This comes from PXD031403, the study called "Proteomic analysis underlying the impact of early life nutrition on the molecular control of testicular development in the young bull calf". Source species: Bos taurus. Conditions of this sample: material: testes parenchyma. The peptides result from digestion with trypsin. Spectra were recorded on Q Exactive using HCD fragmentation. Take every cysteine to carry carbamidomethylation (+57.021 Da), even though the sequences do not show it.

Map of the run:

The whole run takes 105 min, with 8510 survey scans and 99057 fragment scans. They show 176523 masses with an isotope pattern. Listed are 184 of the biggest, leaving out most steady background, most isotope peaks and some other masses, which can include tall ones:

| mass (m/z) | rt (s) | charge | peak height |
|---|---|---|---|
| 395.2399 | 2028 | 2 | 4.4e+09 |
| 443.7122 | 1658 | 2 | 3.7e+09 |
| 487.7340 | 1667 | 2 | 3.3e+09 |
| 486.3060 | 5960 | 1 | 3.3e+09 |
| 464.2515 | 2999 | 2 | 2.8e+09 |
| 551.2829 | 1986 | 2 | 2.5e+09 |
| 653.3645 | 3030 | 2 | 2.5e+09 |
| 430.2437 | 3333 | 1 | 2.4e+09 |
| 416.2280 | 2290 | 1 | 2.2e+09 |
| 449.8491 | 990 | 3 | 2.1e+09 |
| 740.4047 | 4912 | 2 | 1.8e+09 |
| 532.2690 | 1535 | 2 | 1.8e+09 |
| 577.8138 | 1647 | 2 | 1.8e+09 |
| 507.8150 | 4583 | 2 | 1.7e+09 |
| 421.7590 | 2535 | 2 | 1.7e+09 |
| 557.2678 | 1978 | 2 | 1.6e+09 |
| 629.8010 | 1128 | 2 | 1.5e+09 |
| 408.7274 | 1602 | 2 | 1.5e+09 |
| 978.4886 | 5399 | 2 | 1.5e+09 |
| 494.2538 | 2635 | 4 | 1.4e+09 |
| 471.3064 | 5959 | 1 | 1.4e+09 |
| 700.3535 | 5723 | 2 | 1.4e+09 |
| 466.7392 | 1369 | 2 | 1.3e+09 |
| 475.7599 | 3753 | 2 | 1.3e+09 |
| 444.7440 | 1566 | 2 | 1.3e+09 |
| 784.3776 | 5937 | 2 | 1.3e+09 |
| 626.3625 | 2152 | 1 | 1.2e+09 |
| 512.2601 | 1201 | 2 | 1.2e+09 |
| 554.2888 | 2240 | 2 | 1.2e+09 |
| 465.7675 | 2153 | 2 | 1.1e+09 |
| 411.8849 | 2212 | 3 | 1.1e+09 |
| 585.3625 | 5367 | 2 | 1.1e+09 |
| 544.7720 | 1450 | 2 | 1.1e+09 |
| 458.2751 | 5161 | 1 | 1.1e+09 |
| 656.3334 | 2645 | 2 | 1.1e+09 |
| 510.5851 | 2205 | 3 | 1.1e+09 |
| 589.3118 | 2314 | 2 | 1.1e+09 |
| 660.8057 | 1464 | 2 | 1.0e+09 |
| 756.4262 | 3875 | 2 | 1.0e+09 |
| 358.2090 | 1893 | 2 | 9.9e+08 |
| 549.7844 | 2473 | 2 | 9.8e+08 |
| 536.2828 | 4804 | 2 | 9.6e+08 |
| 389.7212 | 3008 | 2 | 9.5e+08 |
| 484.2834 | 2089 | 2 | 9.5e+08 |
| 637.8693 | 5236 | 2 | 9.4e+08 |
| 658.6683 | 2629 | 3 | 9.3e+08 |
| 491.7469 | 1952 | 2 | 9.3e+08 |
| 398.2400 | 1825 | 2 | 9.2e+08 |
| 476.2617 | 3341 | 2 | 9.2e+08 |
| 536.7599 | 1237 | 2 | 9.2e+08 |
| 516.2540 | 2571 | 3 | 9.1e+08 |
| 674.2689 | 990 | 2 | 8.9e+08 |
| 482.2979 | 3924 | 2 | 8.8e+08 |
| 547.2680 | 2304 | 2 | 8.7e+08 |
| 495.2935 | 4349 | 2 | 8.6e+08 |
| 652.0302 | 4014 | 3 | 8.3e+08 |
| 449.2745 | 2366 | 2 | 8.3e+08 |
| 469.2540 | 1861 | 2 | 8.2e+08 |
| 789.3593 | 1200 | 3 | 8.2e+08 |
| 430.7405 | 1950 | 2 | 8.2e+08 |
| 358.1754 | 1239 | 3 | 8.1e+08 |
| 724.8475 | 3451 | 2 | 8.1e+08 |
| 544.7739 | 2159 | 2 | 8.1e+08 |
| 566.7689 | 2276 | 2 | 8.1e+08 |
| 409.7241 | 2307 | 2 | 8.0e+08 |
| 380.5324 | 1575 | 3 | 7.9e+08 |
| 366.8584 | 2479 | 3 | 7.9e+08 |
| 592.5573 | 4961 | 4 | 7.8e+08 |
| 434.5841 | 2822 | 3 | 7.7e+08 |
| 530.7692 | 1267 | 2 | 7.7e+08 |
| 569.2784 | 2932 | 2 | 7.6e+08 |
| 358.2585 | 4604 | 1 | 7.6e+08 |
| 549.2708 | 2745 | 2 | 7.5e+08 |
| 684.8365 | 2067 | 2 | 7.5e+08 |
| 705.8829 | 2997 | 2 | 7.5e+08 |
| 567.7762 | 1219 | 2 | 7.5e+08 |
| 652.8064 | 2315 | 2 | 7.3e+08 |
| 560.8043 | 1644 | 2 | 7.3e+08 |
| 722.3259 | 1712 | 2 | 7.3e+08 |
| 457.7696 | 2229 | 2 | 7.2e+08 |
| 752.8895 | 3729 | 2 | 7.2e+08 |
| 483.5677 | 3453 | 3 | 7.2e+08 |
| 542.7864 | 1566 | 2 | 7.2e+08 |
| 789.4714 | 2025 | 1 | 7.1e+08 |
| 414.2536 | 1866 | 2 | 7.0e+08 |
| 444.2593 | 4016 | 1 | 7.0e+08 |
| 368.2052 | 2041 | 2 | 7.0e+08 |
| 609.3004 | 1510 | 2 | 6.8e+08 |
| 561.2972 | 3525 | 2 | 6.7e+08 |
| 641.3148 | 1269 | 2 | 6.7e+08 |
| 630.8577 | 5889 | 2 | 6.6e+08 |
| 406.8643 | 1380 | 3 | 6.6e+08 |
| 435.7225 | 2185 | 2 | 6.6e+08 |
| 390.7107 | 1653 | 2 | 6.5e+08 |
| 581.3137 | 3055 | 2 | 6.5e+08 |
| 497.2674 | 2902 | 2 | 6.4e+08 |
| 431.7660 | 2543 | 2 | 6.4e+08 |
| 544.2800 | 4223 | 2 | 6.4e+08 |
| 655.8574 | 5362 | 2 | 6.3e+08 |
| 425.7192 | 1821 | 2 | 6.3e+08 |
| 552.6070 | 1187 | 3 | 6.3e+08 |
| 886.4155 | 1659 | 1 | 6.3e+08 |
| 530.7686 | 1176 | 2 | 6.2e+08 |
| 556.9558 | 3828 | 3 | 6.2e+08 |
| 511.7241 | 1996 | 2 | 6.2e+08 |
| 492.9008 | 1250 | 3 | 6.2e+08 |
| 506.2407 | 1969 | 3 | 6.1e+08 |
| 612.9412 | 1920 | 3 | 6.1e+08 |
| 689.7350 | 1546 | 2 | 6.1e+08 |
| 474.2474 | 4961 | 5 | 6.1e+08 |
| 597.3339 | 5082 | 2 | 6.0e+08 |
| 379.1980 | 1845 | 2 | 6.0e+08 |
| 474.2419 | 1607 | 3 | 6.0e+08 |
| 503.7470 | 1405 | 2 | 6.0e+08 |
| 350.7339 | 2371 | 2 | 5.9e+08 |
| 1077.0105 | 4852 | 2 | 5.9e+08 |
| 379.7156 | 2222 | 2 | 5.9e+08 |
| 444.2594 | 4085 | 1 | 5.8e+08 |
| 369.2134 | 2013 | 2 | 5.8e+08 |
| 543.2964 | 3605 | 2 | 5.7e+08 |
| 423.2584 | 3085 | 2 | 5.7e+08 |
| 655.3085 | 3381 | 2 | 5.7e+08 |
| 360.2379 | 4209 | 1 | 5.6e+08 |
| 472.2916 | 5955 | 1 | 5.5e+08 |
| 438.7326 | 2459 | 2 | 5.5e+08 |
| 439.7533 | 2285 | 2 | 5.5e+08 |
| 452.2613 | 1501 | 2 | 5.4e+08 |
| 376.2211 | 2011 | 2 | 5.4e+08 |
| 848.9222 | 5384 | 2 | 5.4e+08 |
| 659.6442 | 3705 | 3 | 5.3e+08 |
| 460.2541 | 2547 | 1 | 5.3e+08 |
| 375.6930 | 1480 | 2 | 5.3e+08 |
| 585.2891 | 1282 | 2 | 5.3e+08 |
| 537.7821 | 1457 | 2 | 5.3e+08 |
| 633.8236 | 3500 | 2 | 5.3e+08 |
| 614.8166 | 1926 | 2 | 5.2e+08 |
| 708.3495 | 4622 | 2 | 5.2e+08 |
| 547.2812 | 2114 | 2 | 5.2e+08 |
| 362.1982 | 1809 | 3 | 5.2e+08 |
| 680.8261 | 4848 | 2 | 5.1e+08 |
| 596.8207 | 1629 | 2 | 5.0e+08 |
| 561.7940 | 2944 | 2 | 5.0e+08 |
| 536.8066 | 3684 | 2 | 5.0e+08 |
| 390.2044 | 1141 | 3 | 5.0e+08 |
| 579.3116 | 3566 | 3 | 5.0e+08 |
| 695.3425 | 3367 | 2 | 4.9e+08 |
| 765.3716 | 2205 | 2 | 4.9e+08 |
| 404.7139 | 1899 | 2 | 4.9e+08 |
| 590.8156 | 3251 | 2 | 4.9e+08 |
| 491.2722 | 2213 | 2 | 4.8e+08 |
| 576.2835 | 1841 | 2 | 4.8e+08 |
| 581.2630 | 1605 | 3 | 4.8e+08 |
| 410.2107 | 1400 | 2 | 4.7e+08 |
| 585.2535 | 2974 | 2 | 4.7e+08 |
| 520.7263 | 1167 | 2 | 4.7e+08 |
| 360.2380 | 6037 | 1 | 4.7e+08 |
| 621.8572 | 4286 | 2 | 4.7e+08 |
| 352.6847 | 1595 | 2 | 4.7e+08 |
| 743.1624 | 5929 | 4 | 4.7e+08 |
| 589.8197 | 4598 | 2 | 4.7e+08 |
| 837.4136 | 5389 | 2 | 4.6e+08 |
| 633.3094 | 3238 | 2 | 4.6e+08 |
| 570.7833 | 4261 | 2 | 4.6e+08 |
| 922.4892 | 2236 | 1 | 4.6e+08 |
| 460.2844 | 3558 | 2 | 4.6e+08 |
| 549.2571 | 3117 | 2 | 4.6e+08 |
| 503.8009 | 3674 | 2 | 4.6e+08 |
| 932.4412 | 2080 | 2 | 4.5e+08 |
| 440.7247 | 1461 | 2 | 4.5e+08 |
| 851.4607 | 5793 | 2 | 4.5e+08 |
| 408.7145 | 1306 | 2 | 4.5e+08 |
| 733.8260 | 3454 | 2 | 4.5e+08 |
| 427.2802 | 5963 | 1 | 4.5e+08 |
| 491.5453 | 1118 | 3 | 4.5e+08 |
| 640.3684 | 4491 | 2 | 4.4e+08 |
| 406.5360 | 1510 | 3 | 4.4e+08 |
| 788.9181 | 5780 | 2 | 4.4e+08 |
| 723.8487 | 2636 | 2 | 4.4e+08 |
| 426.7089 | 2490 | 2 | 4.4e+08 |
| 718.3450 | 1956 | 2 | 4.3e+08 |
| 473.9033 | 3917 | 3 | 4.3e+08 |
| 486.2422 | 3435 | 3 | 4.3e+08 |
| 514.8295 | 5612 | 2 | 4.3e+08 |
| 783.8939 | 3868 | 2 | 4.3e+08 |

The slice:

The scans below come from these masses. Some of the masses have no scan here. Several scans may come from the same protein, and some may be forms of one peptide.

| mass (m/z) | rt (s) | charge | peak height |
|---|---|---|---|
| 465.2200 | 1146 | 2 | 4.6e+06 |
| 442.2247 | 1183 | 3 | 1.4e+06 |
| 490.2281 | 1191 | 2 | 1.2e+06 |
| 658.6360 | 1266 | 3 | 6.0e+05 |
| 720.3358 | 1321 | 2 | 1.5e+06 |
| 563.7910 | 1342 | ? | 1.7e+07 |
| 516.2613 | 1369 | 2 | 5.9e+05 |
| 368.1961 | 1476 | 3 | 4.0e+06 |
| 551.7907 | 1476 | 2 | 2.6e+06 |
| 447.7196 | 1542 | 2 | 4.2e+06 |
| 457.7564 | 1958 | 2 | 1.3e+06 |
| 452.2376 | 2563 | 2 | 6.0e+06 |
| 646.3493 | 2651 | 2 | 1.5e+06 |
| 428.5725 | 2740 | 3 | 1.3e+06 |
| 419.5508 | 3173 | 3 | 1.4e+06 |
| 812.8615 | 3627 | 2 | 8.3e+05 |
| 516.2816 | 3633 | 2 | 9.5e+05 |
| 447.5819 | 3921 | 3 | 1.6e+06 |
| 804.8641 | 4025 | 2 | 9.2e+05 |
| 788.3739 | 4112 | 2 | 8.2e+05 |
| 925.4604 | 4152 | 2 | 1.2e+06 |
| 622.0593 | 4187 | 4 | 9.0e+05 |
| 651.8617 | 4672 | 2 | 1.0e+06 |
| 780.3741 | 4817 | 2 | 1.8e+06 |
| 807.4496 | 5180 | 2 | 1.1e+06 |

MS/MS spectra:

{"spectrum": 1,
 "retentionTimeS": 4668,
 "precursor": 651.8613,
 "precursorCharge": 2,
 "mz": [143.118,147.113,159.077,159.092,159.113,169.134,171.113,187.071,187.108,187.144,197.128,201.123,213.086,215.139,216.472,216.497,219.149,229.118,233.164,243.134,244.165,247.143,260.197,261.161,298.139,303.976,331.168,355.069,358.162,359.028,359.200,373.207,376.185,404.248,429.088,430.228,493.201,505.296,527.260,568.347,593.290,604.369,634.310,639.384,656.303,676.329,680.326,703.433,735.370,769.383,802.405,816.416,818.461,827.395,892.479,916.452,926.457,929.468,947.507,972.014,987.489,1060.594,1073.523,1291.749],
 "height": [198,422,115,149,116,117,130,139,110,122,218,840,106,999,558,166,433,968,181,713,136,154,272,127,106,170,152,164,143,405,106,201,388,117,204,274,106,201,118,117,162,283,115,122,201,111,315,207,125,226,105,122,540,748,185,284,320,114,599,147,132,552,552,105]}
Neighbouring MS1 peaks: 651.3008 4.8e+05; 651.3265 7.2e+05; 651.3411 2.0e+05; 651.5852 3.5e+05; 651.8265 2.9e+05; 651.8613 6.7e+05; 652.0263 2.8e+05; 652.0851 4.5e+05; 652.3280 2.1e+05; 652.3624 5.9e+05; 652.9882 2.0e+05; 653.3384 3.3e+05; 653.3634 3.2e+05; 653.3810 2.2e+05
Rank 1: EILEDVVTSAVK
Estimated confidence: firm, 99%
Ion assignments: a(2) 215.139 | b(2) 243.134 | y(9) 947.507 | y(10) 1060.594 | y(8) 818.461 | y(1) 147.113 | y(6) 604.369 | y(7) 703.433 | y(5) 505.296 | internal LED 358.162 | y(4) 404.248

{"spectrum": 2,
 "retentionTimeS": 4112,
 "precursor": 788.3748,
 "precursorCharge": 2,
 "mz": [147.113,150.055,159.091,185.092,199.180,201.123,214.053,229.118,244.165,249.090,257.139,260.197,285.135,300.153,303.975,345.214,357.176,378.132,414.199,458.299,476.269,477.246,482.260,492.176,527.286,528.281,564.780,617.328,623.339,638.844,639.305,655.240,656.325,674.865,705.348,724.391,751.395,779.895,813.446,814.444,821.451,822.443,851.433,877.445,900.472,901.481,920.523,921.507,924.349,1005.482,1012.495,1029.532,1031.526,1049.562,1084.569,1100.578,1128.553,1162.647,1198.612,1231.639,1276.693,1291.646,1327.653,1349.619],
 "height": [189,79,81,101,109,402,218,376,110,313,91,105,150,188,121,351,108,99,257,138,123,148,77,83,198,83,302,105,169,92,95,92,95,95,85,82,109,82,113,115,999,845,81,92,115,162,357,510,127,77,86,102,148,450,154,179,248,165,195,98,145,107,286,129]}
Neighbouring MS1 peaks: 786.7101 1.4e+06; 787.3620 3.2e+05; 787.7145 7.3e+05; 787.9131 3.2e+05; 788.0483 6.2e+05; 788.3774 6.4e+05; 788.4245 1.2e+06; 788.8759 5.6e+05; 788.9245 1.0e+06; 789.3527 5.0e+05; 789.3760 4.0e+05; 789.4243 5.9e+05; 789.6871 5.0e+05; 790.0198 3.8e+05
Rank 1: TM[Oxidation]ENYVAQFSEIK
Estimated confidence: firm, 99%
Ion assignments: y(7) 822.443 | y(8) 921.507 | b(2) 249.090 | y(11) 1327.653 | y(10) 1198.612 | y(1) 147.113 | y(5) 623.339 | y(9) 1084.569 | y(4) 476.269 | y(6) 751.395 | y(2) 260.197 | b(2)-CH4SO 185.092 | b(3) 378.132 | b(5) 655.240 | b(4) 492.176
Probably co-isolated: DLANLEVPHELPTK [z=2] - b(2) 229.118 | b(3) 300.153 | y(3) 345.214 | b(4) 414.199 | y(4) 458.299 | b(5) 527.286 | b(6) 656.325 | y(7) 821.451 | y(8) 920.523 | y(9) 1049.562 | y(10) 1162.647 | b(11) 1231.639 | y(11) 1276.693

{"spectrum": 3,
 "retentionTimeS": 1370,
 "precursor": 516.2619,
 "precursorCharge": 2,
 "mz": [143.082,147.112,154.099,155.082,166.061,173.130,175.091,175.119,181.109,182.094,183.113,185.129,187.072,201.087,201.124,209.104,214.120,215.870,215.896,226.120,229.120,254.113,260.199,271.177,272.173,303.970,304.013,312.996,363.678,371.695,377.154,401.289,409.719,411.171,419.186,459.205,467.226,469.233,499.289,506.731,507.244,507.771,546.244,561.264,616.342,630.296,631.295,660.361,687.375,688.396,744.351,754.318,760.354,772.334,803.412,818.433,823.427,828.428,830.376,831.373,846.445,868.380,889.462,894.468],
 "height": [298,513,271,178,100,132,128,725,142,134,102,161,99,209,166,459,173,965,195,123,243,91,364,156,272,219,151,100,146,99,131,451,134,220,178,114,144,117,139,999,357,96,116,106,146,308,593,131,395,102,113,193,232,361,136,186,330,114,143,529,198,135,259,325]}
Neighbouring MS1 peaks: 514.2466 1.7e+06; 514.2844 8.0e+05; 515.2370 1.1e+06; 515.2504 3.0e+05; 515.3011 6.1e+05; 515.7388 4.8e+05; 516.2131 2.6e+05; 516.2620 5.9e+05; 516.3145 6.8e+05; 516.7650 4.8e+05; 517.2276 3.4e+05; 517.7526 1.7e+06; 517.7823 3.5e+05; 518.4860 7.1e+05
Rank 1: HAYSPSEIK
Estimated confidence: firm, 99%
Ion assignments: y(1) 147.112 | b(2) 209.104 | y(2) 260.199 | b(7) 772.334 | y(7) 823.427 | y(8) 894.468 | b(7)-H2O 754.318 | a(2) 181.109 | y(6) 660.361 | b(4) 459.205

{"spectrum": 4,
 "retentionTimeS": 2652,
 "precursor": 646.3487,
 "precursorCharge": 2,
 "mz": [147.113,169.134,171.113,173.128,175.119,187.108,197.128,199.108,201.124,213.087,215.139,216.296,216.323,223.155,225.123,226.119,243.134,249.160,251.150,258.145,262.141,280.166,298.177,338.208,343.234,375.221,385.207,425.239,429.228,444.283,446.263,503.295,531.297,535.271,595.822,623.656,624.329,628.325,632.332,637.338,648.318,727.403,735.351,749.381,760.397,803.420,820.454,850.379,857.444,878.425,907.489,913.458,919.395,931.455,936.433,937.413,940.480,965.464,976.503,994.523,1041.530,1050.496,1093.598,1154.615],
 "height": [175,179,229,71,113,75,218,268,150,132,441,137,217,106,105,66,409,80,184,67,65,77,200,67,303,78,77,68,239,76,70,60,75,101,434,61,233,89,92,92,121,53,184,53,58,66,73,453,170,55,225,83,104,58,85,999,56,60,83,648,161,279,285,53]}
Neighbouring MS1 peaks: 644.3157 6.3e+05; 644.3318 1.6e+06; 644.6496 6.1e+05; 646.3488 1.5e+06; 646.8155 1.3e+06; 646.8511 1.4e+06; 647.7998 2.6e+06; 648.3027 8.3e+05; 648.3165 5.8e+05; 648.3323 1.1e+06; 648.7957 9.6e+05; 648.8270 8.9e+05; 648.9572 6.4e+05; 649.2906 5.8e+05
Rank 1: TPVSSQTFTPVK
Estimated confidence: firm, 99%
Ion assignments: y(9) 994.523 | y(11)²⁺ 595.822 | y(3) 343.234 | y(10) 1093.598 | b(2) 199.108 | a(2) 171.113 | y(8) 907.489 | b(3) 298.177 | y(1) 147.113 | p-H2O²⁺ 637.338 | y(9)-H2O 976.503 | b(3)-H2O 280.166 | b(4) 385.207 | y(4) 444.283 | y(7) 820.454 | b(9)-H2O 931.455

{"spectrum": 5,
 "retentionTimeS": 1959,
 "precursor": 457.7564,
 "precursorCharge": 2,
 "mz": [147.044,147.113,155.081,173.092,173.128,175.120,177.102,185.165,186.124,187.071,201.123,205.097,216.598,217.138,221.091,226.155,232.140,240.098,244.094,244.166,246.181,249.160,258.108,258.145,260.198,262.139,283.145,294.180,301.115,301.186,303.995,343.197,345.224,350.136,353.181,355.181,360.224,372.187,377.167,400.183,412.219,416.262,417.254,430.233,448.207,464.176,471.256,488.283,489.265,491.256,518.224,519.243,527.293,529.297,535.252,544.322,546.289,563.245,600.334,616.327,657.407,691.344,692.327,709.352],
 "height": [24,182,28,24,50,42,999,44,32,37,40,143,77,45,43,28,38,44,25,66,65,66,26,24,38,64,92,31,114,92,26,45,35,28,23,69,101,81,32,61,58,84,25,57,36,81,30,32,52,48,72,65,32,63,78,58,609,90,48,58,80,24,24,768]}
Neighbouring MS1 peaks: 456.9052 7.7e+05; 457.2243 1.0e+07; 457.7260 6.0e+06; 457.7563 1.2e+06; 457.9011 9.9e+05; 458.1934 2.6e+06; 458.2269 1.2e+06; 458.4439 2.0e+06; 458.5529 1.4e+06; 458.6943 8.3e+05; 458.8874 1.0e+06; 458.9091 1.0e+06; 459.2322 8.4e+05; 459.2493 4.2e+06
Rank 1: EQLQALGR
Estimated confidence: good, 90%
Ion assignments: y(4) 416.262 | y(6) 657.407 | y(5) 544.322 | a(3) 343.197 | b(2)-H2O 240.098 | y(1) 175.120 | y(2) 232.140 | y(3) 345.224 | y(5)-NH3 527.293 | b(2) 258.108 | b(3)-H2O 353.181

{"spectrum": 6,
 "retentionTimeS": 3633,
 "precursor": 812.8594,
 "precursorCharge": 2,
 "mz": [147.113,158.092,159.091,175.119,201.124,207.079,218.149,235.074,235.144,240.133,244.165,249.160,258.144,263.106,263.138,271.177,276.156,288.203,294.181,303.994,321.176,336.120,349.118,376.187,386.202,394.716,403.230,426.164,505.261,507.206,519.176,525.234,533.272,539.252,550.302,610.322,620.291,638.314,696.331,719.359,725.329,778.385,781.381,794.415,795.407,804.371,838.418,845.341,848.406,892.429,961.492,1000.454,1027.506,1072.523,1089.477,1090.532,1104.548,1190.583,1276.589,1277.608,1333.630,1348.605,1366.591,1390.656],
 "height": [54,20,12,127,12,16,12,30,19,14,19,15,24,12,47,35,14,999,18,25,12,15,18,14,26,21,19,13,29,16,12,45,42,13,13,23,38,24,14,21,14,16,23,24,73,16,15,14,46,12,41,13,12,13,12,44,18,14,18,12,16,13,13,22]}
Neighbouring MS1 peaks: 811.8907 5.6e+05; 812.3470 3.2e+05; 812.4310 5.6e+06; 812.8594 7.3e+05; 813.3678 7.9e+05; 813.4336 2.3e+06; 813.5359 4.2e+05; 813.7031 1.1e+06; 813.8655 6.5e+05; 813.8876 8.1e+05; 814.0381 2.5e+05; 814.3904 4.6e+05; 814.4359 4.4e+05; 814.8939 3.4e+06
Rank 1: M[Oxidation]SGGWELEVN[Deamidated]GTEAK
Estimated confidence: firm, 98%
Ion assignments: y(1) 147.113 | y(8) 848.406 | y(10) 1090.532 | y(9) 961.492 | y(6) 620.291 | b(2) 235.074 | y(5) 505.261 | y(13) 1390.656 | y(7) 719.359 | y(11) 1276.589 | b(4) 349.118 | a(2) 207.079 | y(12) 1333.630 | y(10)-H2O 1072.523 | y(2) 218.149 | imm(W) 159.091 | y(2)-NH3 201.124

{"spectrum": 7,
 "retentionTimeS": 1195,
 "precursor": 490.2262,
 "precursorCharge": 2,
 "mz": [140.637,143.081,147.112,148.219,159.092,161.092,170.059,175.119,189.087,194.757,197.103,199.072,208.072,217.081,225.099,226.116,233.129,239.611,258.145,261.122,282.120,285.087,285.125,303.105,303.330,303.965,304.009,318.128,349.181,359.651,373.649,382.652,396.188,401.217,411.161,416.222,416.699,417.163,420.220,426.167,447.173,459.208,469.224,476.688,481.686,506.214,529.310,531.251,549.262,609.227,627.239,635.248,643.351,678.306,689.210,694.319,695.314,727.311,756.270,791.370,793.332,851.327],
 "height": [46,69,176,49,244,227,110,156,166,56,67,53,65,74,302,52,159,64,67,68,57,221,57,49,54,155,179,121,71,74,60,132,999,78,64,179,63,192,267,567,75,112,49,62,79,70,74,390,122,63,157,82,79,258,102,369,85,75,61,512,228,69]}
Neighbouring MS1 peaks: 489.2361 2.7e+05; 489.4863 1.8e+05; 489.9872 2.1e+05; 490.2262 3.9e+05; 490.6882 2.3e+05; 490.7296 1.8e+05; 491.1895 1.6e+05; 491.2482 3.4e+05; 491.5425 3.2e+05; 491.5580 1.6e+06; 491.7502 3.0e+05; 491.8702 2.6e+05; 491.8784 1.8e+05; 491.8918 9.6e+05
Rank 1: TSPYDSGPR
Estimated confidence: fair, 75%
Ion assignments: y(7)²⁺ 396.188 | y(7) 791.370 | y(5) 531.251 | y(6) 694.319 | a(2) 161.092 | y(4) 416.222 | b(2) 189.087 | y(1) 175.119 | a(3) 258.145

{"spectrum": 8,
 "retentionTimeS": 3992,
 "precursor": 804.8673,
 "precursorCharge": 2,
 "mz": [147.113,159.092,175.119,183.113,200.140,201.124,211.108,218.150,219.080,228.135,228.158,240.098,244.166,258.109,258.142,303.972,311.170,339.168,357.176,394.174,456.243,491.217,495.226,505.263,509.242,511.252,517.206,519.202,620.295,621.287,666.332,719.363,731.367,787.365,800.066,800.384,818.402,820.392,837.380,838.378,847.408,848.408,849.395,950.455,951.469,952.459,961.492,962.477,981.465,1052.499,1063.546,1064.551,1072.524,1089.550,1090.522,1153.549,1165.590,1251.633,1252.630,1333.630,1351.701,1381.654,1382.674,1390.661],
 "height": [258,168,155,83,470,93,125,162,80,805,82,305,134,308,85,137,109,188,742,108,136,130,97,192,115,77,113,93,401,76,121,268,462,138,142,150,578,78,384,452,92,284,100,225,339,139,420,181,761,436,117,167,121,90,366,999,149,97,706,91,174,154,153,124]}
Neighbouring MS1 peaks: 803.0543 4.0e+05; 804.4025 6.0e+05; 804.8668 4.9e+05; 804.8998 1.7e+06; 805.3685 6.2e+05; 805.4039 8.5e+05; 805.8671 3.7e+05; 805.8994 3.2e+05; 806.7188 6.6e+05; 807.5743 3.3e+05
Against scan 6, this peptide measures about 15.98 Da lighter. Shared peaks include that scan's y(5), y(6), y(7), y(8), y(9), y(10), y(12) and y(13).
Rank 1: MSGGWELEVN[Deamidated]GTEAK
Estimated confidence: firm, 99%
Ion assignments: y(2)-H2O 200.140 | y(9) 961.492 | y(6) 620.295 | y(10) 1090.522 | y(8) 848.408 | y(7) 719.363 | y(1) 147.113 | y(5) 505.263 | imm(W) 159.092 | y(2) 218.150 | y(13) 1390.661 | y(10)-H2O 1072.524 | y(2)-NH3 201.124 | b(5) 519.202 | y(12) 1333.630 | b(2) 219.080

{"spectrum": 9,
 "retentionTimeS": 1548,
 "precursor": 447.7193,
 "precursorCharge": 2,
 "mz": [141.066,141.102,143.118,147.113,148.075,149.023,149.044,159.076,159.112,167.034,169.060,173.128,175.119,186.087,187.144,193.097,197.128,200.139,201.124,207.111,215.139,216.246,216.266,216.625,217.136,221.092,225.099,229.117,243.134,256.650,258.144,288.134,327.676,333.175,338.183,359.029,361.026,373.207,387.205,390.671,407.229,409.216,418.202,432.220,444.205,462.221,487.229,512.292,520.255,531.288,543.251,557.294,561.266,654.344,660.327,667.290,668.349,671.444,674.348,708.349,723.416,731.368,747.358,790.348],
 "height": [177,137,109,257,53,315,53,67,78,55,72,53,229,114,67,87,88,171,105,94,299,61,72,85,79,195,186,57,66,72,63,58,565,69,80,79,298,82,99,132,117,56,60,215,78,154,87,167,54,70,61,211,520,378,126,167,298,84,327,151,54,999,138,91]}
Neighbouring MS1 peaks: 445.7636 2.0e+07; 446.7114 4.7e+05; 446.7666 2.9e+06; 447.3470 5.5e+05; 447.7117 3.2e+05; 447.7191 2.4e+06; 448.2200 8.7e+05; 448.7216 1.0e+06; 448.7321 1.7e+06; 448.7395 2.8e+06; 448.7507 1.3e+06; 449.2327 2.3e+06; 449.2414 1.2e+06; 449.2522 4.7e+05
Rank 1: YGLEQER
Estimated confidence: good, 85%
Ion assignments: y(6) 731.368 | y(4) 561.266 | y(5) 674.348 | y(1) 175.119 | y(3) 432.220 | b(2) 221.092 | a(2) 193.097 | y(4)-H2O 543.251

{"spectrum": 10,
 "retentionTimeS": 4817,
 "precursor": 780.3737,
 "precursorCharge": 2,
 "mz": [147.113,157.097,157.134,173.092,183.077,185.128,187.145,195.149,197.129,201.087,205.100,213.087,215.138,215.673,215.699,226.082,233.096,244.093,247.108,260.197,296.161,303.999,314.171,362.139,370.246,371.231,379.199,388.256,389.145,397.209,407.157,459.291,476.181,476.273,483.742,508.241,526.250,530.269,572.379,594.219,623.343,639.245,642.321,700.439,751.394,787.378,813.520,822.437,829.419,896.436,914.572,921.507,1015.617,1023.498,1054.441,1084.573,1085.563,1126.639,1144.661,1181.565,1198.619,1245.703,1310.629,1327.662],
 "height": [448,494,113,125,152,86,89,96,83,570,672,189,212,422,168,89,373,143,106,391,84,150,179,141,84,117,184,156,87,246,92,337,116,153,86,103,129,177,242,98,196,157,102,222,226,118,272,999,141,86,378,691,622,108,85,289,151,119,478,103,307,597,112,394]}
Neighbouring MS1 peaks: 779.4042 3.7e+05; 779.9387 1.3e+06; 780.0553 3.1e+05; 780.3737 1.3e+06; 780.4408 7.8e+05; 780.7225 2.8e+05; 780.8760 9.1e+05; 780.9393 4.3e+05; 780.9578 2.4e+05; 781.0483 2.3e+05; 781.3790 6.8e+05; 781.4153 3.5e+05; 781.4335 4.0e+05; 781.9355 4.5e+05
Compared with scan 2, the neutral mass is about 16.00 Da lighter. Recurring here: scan 2's y(4), y(5), y(6), y(7), y(8), y(9), y(10) and y(11). Moved by the same mass: scan 2's b(2) to 233.096, b(3) to 362.139, b(4) to 476.181, b(5) to 639.245.
Rank 1: TMENYVAQFSEIK
Estimated confidence: firm, 99%
Ion assignments: y(7) 822.437 | y(8) 921.507 | a(2) 205.100 | y(1) 147.113 | y(11) 1327.662 | y(2) 260.197 | b(2) 233.096 | y(10) 1198.619 | y(9) 1084.573 | y(6) 751.394 | y(5) 623.343 | b(5) 639.245 | y(4) 476.273 | b(3) 362.139 | y(3)-H2O 371.231 | b(4) 476.181 | y(11)-NH3 1310.629 | internal ENY 407.157 | internal ENY-H2O 389.145
Probably co-isolated: EALTETTLQLAQLK [z=2] - b(2) 201.087 | b(3) 314.171 | y(3) 388.256 | y(4) 459.291 | y(5) 572.379 | y(6) 700.439 | y(7) 813.520 | y(8) 914.572 | y(9) 1015.617 | y(10) 1144.661 | y(11) 1245.703

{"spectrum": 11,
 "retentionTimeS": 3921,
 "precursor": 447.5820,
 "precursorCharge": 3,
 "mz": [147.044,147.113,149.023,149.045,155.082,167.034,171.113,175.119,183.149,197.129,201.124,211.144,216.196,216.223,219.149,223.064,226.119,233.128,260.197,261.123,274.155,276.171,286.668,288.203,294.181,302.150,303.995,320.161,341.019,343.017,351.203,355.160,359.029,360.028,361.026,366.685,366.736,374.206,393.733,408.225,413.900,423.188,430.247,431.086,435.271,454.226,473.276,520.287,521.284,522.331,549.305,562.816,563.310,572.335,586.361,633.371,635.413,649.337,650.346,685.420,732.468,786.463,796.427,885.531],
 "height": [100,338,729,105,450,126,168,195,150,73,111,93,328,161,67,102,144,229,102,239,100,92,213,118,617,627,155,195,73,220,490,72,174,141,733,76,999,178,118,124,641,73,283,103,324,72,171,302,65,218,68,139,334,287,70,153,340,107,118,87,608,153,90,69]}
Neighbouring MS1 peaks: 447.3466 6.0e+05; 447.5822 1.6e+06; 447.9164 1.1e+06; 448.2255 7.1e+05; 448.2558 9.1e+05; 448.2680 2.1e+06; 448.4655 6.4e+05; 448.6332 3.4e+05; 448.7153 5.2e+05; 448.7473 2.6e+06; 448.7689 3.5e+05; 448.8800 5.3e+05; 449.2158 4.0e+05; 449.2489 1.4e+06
Rank 1: TPQEVTLHFLR
Estimated confidence: firm, 99%
Ion assignments: y(10)³⁺ 413.900 | y(9)-NH3²⁺ 563.310 | y(3) 435.271 | y(4) 572.335 | y(4)²⁺ 286.668 | y(1) 175.119 | a(2) 171.113 | y(6) 786.463 | y(9)-H2O²⁺ 562.816 | y(6)²⁺ 393.733 | y(2) 288.203 | y(5) 685.420 | y(7) 885.531
Probably co-isolated: YPLYVLK [z=2] - y(1) 147.113 | y(2) 260.197 | b(2) 261.123 | b(3) 374.206 | y(4) 522.331 | y(5) 635.413 | y(6) 732.468

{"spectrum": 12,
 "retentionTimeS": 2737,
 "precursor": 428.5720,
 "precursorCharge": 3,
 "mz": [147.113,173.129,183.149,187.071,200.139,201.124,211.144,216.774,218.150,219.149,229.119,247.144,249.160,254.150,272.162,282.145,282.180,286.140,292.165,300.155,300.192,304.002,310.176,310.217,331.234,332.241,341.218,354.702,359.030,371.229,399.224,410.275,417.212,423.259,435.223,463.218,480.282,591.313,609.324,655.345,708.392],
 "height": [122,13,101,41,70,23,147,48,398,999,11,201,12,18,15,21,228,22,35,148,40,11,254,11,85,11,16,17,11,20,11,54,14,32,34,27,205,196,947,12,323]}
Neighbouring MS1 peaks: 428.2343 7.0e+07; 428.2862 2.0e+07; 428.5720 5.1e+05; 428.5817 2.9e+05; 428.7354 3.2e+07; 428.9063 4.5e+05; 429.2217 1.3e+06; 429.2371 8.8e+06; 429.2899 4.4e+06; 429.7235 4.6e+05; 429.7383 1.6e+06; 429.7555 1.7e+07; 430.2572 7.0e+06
Rank 1: no reliable match

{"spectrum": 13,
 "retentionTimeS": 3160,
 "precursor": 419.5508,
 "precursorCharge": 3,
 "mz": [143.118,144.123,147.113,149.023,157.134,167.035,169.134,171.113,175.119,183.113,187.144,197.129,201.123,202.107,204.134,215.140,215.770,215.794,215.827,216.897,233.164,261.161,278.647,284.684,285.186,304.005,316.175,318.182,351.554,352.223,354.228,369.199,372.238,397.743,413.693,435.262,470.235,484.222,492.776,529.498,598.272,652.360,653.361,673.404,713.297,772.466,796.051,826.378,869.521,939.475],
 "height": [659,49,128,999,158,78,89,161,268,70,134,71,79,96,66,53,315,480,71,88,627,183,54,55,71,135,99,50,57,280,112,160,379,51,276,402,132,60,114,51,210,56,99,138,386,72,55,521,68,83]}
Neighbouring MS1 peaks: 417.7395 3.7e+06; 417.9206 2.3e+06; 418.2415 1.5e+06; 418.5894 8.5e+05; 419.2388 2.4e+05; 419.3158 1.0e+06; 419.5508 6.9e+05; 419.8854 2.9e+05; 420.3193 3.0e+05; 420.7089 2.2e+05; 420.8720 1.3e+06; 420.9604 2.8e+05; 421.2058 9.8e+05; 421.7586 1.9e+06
Rank 1: AVFILDNDGHR
Estimated confidence: firm, 99%
Ion assignments: a(2) 143.118 | y(7) 826.378 | y(6) 713.297 | y(7)²⁺ 413.693 | y(1) 175.119 | y(5) 598.272 | b(2) 171.113 | y(3) 369.199 | y(8)²⁺ 470.235 | y(4) 484.222 | b(3) 318.182 | a(2) M+1 144.123

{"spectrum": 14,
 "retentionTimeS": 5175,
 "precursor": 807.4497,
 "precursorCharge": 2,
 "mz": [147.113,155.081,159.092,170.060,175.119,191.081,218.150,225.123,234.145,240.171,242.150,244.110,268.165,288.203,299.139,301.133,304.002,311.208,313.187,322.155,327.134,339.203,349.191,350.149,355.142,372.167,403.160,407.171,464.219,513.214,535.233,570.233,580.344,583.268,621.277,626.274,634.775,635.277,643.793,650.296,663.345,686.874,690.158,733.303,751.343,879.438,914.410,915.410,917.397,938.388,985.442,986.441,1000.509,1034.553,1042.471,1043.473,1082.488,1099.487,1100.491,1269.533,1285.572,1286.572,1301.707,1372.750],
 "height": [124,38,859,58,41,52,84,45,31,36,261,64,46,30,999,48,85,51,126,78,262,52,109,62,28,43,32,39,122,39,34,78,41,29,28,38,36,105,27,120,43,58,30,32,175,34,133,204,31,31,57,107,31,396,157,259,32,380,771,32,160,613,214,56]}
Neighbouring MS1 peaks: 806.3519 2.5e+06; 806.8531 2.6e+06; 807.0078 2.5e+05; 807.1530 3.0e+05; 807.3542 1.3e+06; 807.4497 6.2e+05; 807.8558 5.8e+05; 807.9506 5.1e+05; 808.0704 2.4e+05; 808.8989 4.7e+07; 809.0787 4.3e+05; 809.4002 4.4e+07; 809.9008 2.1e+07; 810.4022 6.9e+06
Rank 1: LQAPGIPLQLAYDSK
Estimated confidence: good, 90%
Ion assignments: y(9) 1034.553 | b(2) 242.150 | y(12) 1301.707 | b(3) 313.187 | y(1) 147.113 | y(13)²⁺ 686.874 | y(13) 1372.750 | b(2)-NH3 225.123 | b(6) 580.344 | y(2) 234.145 | y(5) 583.268
Probably co-isolated: YYWGGAYTWDMAK [z=2] - y(2) 218.150 | b(2) 327.134 | y(3) 349.191 | y(4) 464.219 | b(3) 513.214 | b(4) 570.233 | y(5) 650.296 | y(6) 751.343 | y(7) 914.410 | y(8) 985.442 | y(9) 1042.471 | y(10) 1099.487 | y(11) 1285.572

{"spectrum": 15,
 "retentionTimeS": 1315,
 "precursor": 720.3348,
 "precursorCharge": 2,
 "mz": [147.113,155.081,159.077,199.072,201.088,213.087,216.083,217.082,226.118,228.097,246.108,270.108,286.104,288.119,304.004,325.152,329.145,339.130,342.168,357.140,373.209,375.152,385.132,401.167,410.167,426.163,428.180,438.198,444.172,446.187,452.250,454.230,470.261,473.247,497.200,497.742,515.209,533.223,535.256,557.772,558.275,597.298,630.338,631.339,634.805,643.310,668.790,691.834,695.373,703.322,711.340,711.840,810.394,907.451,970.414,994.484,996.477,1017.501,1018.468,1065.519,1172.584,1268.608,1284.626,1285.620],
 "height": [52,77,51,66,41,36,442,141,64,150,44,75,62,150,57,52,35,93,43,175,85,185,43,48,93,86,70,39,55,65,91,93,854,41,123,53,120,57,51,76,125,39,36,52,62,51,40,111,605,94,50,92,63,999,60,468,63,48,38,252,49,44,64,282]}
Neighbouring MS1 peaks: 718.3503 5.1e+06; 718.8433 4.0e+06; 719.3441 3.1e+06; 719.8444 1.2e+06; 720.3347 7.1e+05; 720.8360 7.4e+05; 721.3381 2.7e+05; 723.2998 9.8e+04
Rank 1: ASSEASPDPQPPEK
Estimated confidence: firm, 99%
Ion assignments: y(8) 907.451 | y(4) 470.261 | y(6) 695.373 | y(9) 994.484 | y(10) 1065.519 | b(4) 375.152 | b(4)-H2O 357.140 | b(3)-H2O 228.097 | internal SEA 288.119 | internal SE 217.082 | b(6)-H2O 515.209 | y(8)²⁺ 454.230 | y(4)-H2O 452.250 | y(3) 373.209 | internal SEA-H2O 270.108 | b(5)-H2O 428.180 | internal SE-H2O 199.072 | b(5) 446.187 | internal PQ 226.118 | y(7) 810.394 | b(10) 970.414 | b(6) 533.223 | y(9)²⁺ 497.742 | y(1) 147.113 | b(2) 159.077 | b(3) 246.108 | internal EA 201.088 | internal PDPQ 438.198 | internal PD 213.087

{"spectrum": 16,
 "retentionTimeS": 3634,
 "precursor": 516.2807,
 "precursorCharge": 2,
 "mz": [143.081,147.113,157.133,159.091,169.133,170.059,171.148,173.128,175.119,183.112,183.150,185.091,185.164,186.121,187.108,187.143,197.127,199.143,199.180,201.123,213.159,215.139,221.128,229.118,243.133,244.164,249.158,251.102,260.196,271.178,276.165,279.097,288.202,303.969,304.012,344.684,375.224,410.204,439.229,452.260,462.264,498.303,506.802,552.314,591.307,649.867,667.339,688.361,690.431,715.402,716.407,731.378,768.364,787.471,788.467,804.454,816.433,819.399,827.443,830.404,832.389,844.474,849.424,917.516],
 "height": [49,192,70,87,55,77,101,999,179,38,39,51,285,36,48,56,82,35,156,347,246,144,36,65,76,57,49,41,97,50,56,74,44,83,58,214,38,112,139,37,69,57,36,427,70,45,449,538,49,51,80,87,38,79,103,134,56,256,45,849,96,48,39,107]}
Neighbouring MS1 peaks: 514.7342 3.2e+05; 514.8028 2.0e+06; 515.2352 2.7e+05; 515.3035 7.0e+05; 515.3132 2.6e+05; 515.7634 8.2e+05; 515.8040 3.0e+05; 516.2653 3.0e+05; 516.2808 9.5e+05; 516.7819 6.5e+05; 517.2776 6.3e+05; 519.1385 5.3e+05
Rank 1: LVMPELSSR
Estimated confidence: firm, 99%
Ion assignments: y(6) 688.361 | a(2) 185.164 | y(7) 819.399 | b(2) 213.159 | y(6)²⁺ 344.684 | y(1) 175.119 | y(7)²⁺ 410.204 | y(5) 591.307 | y(4) 462.264
Probably co-isolated: SLYDLYTR [z=2] - b(2) 201.123 | y(2) 276.165 | y(3) 439.229 | y(4) 552.314 | y(5) 667.339 | y(6) 830.404

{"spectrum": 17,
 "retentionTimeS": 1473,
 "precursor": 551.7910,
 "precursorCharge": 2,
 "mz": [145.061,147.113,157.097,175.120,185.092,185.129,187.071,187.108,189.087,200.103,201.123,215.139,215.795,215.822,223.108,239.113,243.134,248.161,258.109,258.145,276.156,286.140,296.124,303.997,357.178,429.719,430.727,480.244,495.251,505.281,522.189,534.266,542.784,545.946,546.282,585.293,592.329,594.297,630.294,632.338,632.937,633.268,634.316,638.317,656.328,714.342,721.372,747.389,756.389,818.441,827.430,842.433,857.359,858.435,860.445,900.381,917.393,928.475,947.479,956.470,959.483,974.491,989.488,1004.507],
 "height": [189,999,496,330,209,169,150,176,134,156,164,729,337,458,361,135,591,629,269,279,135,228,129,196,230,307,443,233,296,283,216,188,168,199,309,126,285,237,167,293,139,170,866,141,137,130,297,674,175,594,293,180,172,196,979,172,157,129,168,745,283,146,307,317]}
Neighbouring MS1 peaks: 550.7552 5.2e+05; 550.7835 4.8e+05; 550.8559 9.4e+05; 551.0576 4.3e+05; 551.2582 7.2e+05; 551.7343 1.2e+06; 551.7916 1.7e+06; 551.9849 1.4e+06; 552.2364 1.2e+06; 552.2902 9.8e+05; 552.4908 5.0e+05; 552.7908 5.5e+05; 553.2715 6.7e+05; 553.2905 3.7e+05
Rank 1: LEIDREAEK
Estimated confidence: firm, 99%
Ion assignments: y(1) 147.113 | y(7) 860.445 | b(8) 956.470 | a(2) 215.139 | b(2) 243.134 | y(7)²⁺ 430.727 | y(8) 989.488 | y(8)²⁺ 495.251 | y(5) 632.338 | b(7) 827.430 | y(2)-H2O 258.145 | y(7)-H2O 842.433 | b(6) 756.389 | p-H2O²⁺ 542.784 | y(2) 276.156 | a(8) 928.475

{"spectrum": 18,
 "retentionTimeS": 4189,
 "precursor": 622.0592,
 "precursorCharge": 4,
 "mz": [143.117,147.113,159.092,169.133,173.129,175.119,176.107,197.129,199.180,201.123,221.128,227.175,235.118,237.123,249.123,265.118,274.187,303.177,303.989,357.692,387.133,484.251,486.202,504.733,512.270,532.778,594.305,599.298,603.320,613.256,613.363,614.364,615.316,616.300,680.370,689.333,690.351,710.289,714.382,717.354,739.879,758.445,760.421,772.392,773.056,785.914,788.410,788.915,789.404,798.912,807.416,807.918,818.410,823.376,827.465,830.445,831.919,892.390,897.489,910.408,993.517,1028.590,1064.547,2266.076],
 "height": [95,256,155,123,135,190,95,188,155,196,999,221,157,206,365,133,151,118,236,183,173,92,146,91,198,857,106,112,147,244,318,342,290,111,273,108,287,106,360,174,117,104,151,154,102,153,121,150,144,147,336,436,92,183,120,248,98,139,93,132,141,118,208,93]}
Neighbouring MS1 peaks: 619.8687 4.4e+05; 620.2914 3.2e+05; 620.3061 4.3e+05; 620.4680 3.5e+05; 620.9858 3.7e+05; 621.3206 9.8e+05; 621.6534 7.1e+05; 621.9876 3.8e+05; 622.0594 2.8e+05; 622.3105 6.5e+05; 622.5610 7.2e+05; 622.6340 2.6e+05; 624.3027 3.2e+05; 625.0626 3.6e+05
Rank 1: SAMAHDPISPVLSDPHLDAVEQR
Estimated confidence: firm, 99%
Ion assignments: y(9)²⁺ 532.778 | y(12)²⁺ 690.351 | y(9) 1064.547 | internal PVLSD 512.270 | y(1) 175.119 | b(8) 823.376 | y(6) 717.354 | y(14)²⁺ M+1 788.915 | b(9)-H2O 892.390 | b(9) 910.408 | y(14)²⁺ 788.410 | y(2) 303.177 | y(13)²⁺ 739.879 | b(7) 710.289 | y(15)²⁺ 831.919 | y(8)²⁺ 484.251

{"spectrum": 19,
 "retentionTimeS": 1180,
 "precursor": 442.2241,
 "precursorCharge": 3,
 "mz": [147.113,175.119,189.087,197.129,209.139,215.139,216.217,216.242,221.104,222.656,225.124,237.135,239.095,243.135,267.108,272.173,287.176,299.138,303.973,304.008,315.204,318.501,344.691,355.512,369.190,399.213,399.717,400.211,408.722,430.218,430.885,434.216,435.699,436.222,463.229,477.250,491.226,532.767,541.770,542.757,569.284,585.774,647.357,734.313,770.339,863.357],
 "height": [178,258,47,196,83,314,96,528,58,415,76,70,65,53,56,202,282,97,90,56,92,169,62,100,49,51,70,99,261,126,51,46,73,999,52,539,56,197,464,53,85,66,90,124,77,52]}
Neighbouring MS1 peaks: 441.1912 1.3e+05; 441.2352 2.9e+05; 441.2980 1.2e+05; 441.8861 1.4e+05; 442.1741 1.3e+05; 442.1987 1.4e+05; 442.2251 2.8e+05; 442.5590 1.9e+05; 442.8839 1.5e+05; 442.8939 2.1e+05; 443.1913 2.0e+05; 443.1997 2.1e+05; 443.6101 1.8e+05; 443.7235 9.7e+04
Rank 1: ELEHQDELRR
Estimated confidence: firm, 99%
Ion assignments: p-H2O³⁺ 436.222 | y(7)²⁺ 477.250 | y(8)²⁺ 541.770 | y(3)²⁺ 222.656 | a(2) 215.139 | y(4)²⁺ 287.176 | y(6)²⁺ 408.722 | y(1) 175.119 | y(8)-H2O²⁺ 532.767 | y(7)³⁺ 318.501 | b(6)-H2O 734.313 | y(6)-NH3²⁺ 400.211 | b(2)-H2O 225.124 | y(6)-H2O²⁺ 399.717 | y(5)²⁺ 344.691 | b(4)-H2O 491.226 | internal EH 267.108 | b(2) 243.135 | b(7)-H2O 863.357 | y(9)³⁺ 399.213

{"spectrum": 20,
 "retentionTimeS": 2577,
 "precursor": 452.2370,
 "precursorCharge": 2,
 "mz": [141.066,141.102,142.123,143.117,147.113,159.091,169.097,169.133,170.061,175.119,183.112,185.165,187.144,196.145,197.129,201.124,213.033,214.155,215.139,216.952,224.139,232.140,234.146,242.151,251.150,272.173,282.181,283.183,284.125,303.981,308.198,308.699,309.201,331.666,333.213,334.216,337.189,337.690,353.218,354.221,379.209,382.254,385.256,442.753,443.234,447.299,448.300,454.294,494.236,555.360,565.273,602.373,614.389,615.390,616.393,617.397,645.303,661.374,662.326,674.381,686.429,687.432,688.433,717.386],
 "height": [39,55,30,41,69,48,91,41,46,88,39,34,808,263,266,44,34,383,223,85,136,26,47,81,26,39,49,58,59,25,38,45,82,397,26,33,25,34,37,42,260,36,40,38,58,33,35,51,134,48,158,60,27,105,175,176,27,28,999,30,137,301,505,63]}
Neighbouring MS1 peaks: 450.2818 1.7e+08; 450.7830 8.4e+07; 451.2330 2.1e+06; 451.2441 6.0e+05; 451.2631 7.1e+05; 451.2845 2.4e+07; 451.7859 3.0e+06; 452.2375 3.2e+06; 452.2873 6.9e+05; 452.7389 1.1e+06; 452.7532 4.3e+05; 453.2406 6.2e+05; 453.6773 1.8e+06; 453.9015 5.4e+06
Rank 1: QLPADFGR
Estimated confidence: firm, 99%
Ion assignments: y(6) 662.326 | y(6)²⁺ 331.666 | a(2) 214.155 | y(3) 379.209 | y(5) 565.273 | b(2)-H2O 224.139 | y(4) 494.236 | y(1) 175.119 | b(2) 242.151 | internal PAD 284.125 | p-H2O²⁺ 443.234 | internal LPA 282.181 | y(6)-NH3 645.303 | y(2) 232.140

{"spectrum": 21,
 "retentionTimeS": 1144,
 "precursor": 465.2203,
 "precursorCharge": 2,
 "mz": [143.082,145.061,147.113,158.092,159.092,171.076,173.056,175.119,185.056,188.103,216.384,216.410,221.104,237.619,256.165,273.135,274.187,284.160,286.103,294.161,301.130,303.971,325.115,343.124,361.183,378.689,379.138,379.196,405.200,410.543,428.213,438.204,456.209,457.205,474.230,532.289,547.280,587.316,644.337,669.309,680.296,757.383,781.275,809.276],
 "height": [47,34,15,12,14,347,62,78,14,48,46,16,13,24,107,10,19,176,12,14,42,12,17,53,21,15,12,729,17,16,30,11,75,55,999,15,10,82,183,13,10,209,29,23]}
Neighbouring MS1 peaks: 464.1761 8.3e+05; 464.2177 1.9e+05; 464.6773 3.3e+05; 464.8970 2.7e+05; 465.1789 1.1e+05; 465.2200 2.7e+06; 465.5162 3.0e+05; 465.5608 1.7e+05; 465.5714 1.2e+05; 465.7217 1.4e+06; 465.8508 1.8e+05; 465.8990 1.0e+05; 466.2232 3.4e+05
Rank 1: [Acetyl]-QDPDTGVR
Estimated confidence: firm, 99%
Ion assignments: b(1) 171.076 | y(6) 644.337 | y(1) 175.119 | p-H2O²⁺ 456.209 | a(1) 143.082 | y(2) 274.187 | b(2) 286.103 | y(1)-NH3 158.092 | y(5) 547.280

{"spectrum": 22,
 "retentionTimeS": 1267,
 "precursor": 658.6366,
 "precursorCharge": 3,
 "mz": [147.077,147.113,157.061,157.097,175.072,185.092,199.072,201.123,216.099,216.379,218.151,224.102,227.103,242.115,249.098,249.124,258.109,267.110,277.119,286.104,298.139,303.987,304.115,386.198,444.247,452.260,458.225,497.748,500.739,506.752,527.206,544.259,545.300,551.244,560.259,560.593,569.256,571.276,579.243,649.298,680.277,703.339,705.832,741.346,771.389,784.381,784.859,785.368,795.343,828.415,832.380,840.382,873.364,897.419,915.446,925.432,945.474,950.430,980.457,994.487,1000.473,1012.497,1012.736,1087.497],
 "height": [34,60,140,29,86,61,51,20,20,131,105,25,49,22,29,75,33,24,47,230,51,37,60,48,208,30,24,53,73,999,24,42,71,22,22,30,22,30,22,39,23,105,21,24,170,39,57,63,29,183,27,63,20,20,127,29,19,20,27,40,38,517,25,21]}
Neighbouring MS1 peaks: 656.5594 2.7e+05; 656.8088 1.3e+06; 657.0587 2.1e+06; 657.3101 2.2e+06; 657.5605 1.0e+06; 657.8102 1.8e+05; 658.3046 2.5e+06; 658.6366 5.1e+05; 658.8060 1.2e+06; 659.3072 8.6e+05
Rank 1: FEQSASNFHQQQAEGHK selected as M+1
Estimated confidence: fair, 75%
Ion assignments: a(2) 249.124 | y(15)-NH3²⁺ 840.382 | y(14)²⁺ M+1 785.368 | y(1) 147.113 | y(14)²⁺ 784.859 | b(2) 277.119 | y(8) 925.432 | y(13)²⁺ 741.346 | y(12)²⁺ 705.832

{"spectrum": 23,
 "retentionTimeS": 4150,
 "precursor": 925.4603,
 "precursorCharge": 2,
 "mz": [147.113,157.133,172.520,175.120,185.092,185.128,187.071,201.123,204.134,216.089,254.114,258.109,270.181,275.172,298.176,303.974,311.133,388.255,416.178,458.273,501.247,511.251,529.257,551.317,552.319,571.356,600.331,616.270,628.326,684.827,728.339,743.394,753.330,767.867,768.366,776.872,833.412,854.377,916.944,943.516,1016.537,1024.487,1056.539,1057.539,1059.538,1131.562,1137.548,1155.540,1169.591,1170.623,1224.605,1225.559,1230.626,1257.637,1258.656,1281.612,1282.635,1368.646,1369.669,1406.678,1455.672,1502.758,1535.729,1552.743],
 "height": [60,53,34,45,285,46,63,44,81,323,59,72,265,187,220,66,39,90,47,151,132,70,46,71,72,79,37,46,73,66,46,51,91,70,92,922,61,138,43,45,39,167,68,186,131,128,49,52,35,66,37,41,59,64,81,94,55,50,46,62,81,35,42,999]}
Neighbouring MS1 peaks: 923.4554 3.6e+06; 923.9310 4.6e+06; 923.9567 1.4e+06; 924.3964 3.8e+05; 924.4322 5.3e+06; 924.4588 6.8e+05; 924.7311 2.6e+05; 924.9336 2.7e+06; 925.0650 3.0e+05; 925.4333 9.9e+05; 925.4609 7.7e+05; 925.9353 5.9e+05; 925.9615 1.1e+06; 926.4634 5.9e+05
Rank 1: [Acetyl]-AAIPSSGSLVATHDYYR
Estimated confidence: firm, 99%
Ion assignments: y(14) 1552.743 | y(14)²⁺ 776.872 | b(2) 185.092 | a(3) 270.181 | b(3) 298.176 | y(8) 1024.487 | y(6) 854.377 | y(3) 501.247 | y(11) 1281.612 | y(14)-NH3²⁺ 768.366 | y(5) 753.330 | y(13) 1455.672 | y(14)-H2O²⁺ 767.867 | y(12)²⁺ 684.827 | y(15)²⁺ 833.412 | internal AI-CO 157.133 | y(12) 1368.646 | y(9) 1137.548 | internal PSSGS 416.178 | y(4) 616.270 | y(13)²⁺ 728.339 | internal PSSGSL 529.257 | internal AI 185.128 | y(1) 175.120 | internal SL 201.123 | p-NH3²⁺ 916.944 | y(14)-NH3 1535.729 | y(10) 1224.605
Probably co-isolated: GEADAM[Oxidation]SLDGGYLYIAGK [z=2] - y(1) 147.113 | b(2) 187.071 | y(2) 204.134 | b(3) 258.109 | y(3) 275.172 | y(4) 388.255 | y(5) 551.317 | y(10) 1056.539

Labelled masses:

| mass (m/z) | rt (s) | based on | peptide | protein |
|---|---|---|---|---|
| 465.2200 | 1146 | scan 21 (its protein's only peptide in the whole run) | [Acetyl]-QDPDTGVR | RGS9 (rests on one peptide) |
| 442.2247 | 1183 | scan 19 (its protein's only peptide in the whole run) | ELEHQDELRR | ADPRHL1 (rests on one peptide) |
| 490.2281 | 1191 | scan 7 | TSPYDSGPR (uncertain) | FAM20B, if the peptide is right |
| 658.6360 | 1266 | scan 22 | FEQSASNFHQQQAEGHK selected as M+1 (uncertain) | BIN2, if the peptide is right |
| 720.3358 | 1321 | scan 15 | ASSEASPDPQPPEK | BIN2 |
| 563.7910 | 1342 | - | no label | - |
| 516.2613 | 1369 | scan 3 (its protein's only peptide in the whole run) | HAYSPSEIK | HEXD (rests on one peptide) |
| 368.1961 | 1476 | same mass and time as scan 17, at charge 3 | LEIDREAEK | LRRC59 |
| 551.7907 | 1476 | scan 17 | LEIDREAEK | LRRC59 |
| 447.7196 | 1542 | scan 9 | YGLEQER | - |
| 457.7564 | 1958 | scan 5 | EQLQALGR | LAMC3 |
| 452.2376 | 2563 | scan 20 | QLPADFGR | LRRC59 |
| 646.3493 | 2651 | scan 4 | TPVSSQTFTPVK | MORC3 |
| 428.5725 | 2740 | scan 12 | no label | - |
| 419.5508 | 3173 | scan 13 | AVFILDNDGHR | COPZ2 |
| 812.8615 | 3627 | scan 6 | M[Oxidation]SGGWELEVN[Deamidated]GTEAK | C1QBP |
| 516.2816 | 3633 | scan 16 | LVMPELSSR | CCDC22 |
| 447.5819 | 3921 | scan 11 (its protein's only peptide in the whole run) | TPQEVTLHFLR | PTPN7 (rests on one peptide) |
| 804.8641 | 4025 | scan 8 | MSGGWELEVN[Deamidated]GTEAK | C1QBP |
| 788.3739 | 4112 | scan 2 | TM[Oxidation]ENYVAQFSEIK | BIN2 |
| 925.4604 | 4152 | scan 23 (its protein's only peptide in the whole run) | [Acetyl]-AAIPSSGSLVATHDYYR | PPDPF (rests on one peptide) |
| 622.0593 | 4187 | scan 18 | SAMAHDPISPVLSDPHLDAVEQR | FAM20B |
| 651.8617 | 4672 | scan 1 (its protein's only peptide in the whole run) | EILEDVVTSAVK | ARFGEF2 (rests on one peptide) |
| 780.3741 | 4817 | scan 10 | TMENYVAQFSEIK | BIN2 |
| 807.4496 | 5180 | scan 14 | LQAPGIPLQLAYDSK | ENG |

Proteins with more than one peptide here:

- Scans 2, 10 and 15: 2 peptides of Bridging integrator 2 (BIN2, A4FUG5). These scans cover residues 124-136 and 446-459 of its 519 residues. Scan 22 may belong here too.
- Scans 17 and 20: 2 peptides of Leucine-rich repeat-containing protein 59 (LRRC59, Q5E9X4). These scans cover residues 76-83 and 163-171 of its 306 residues.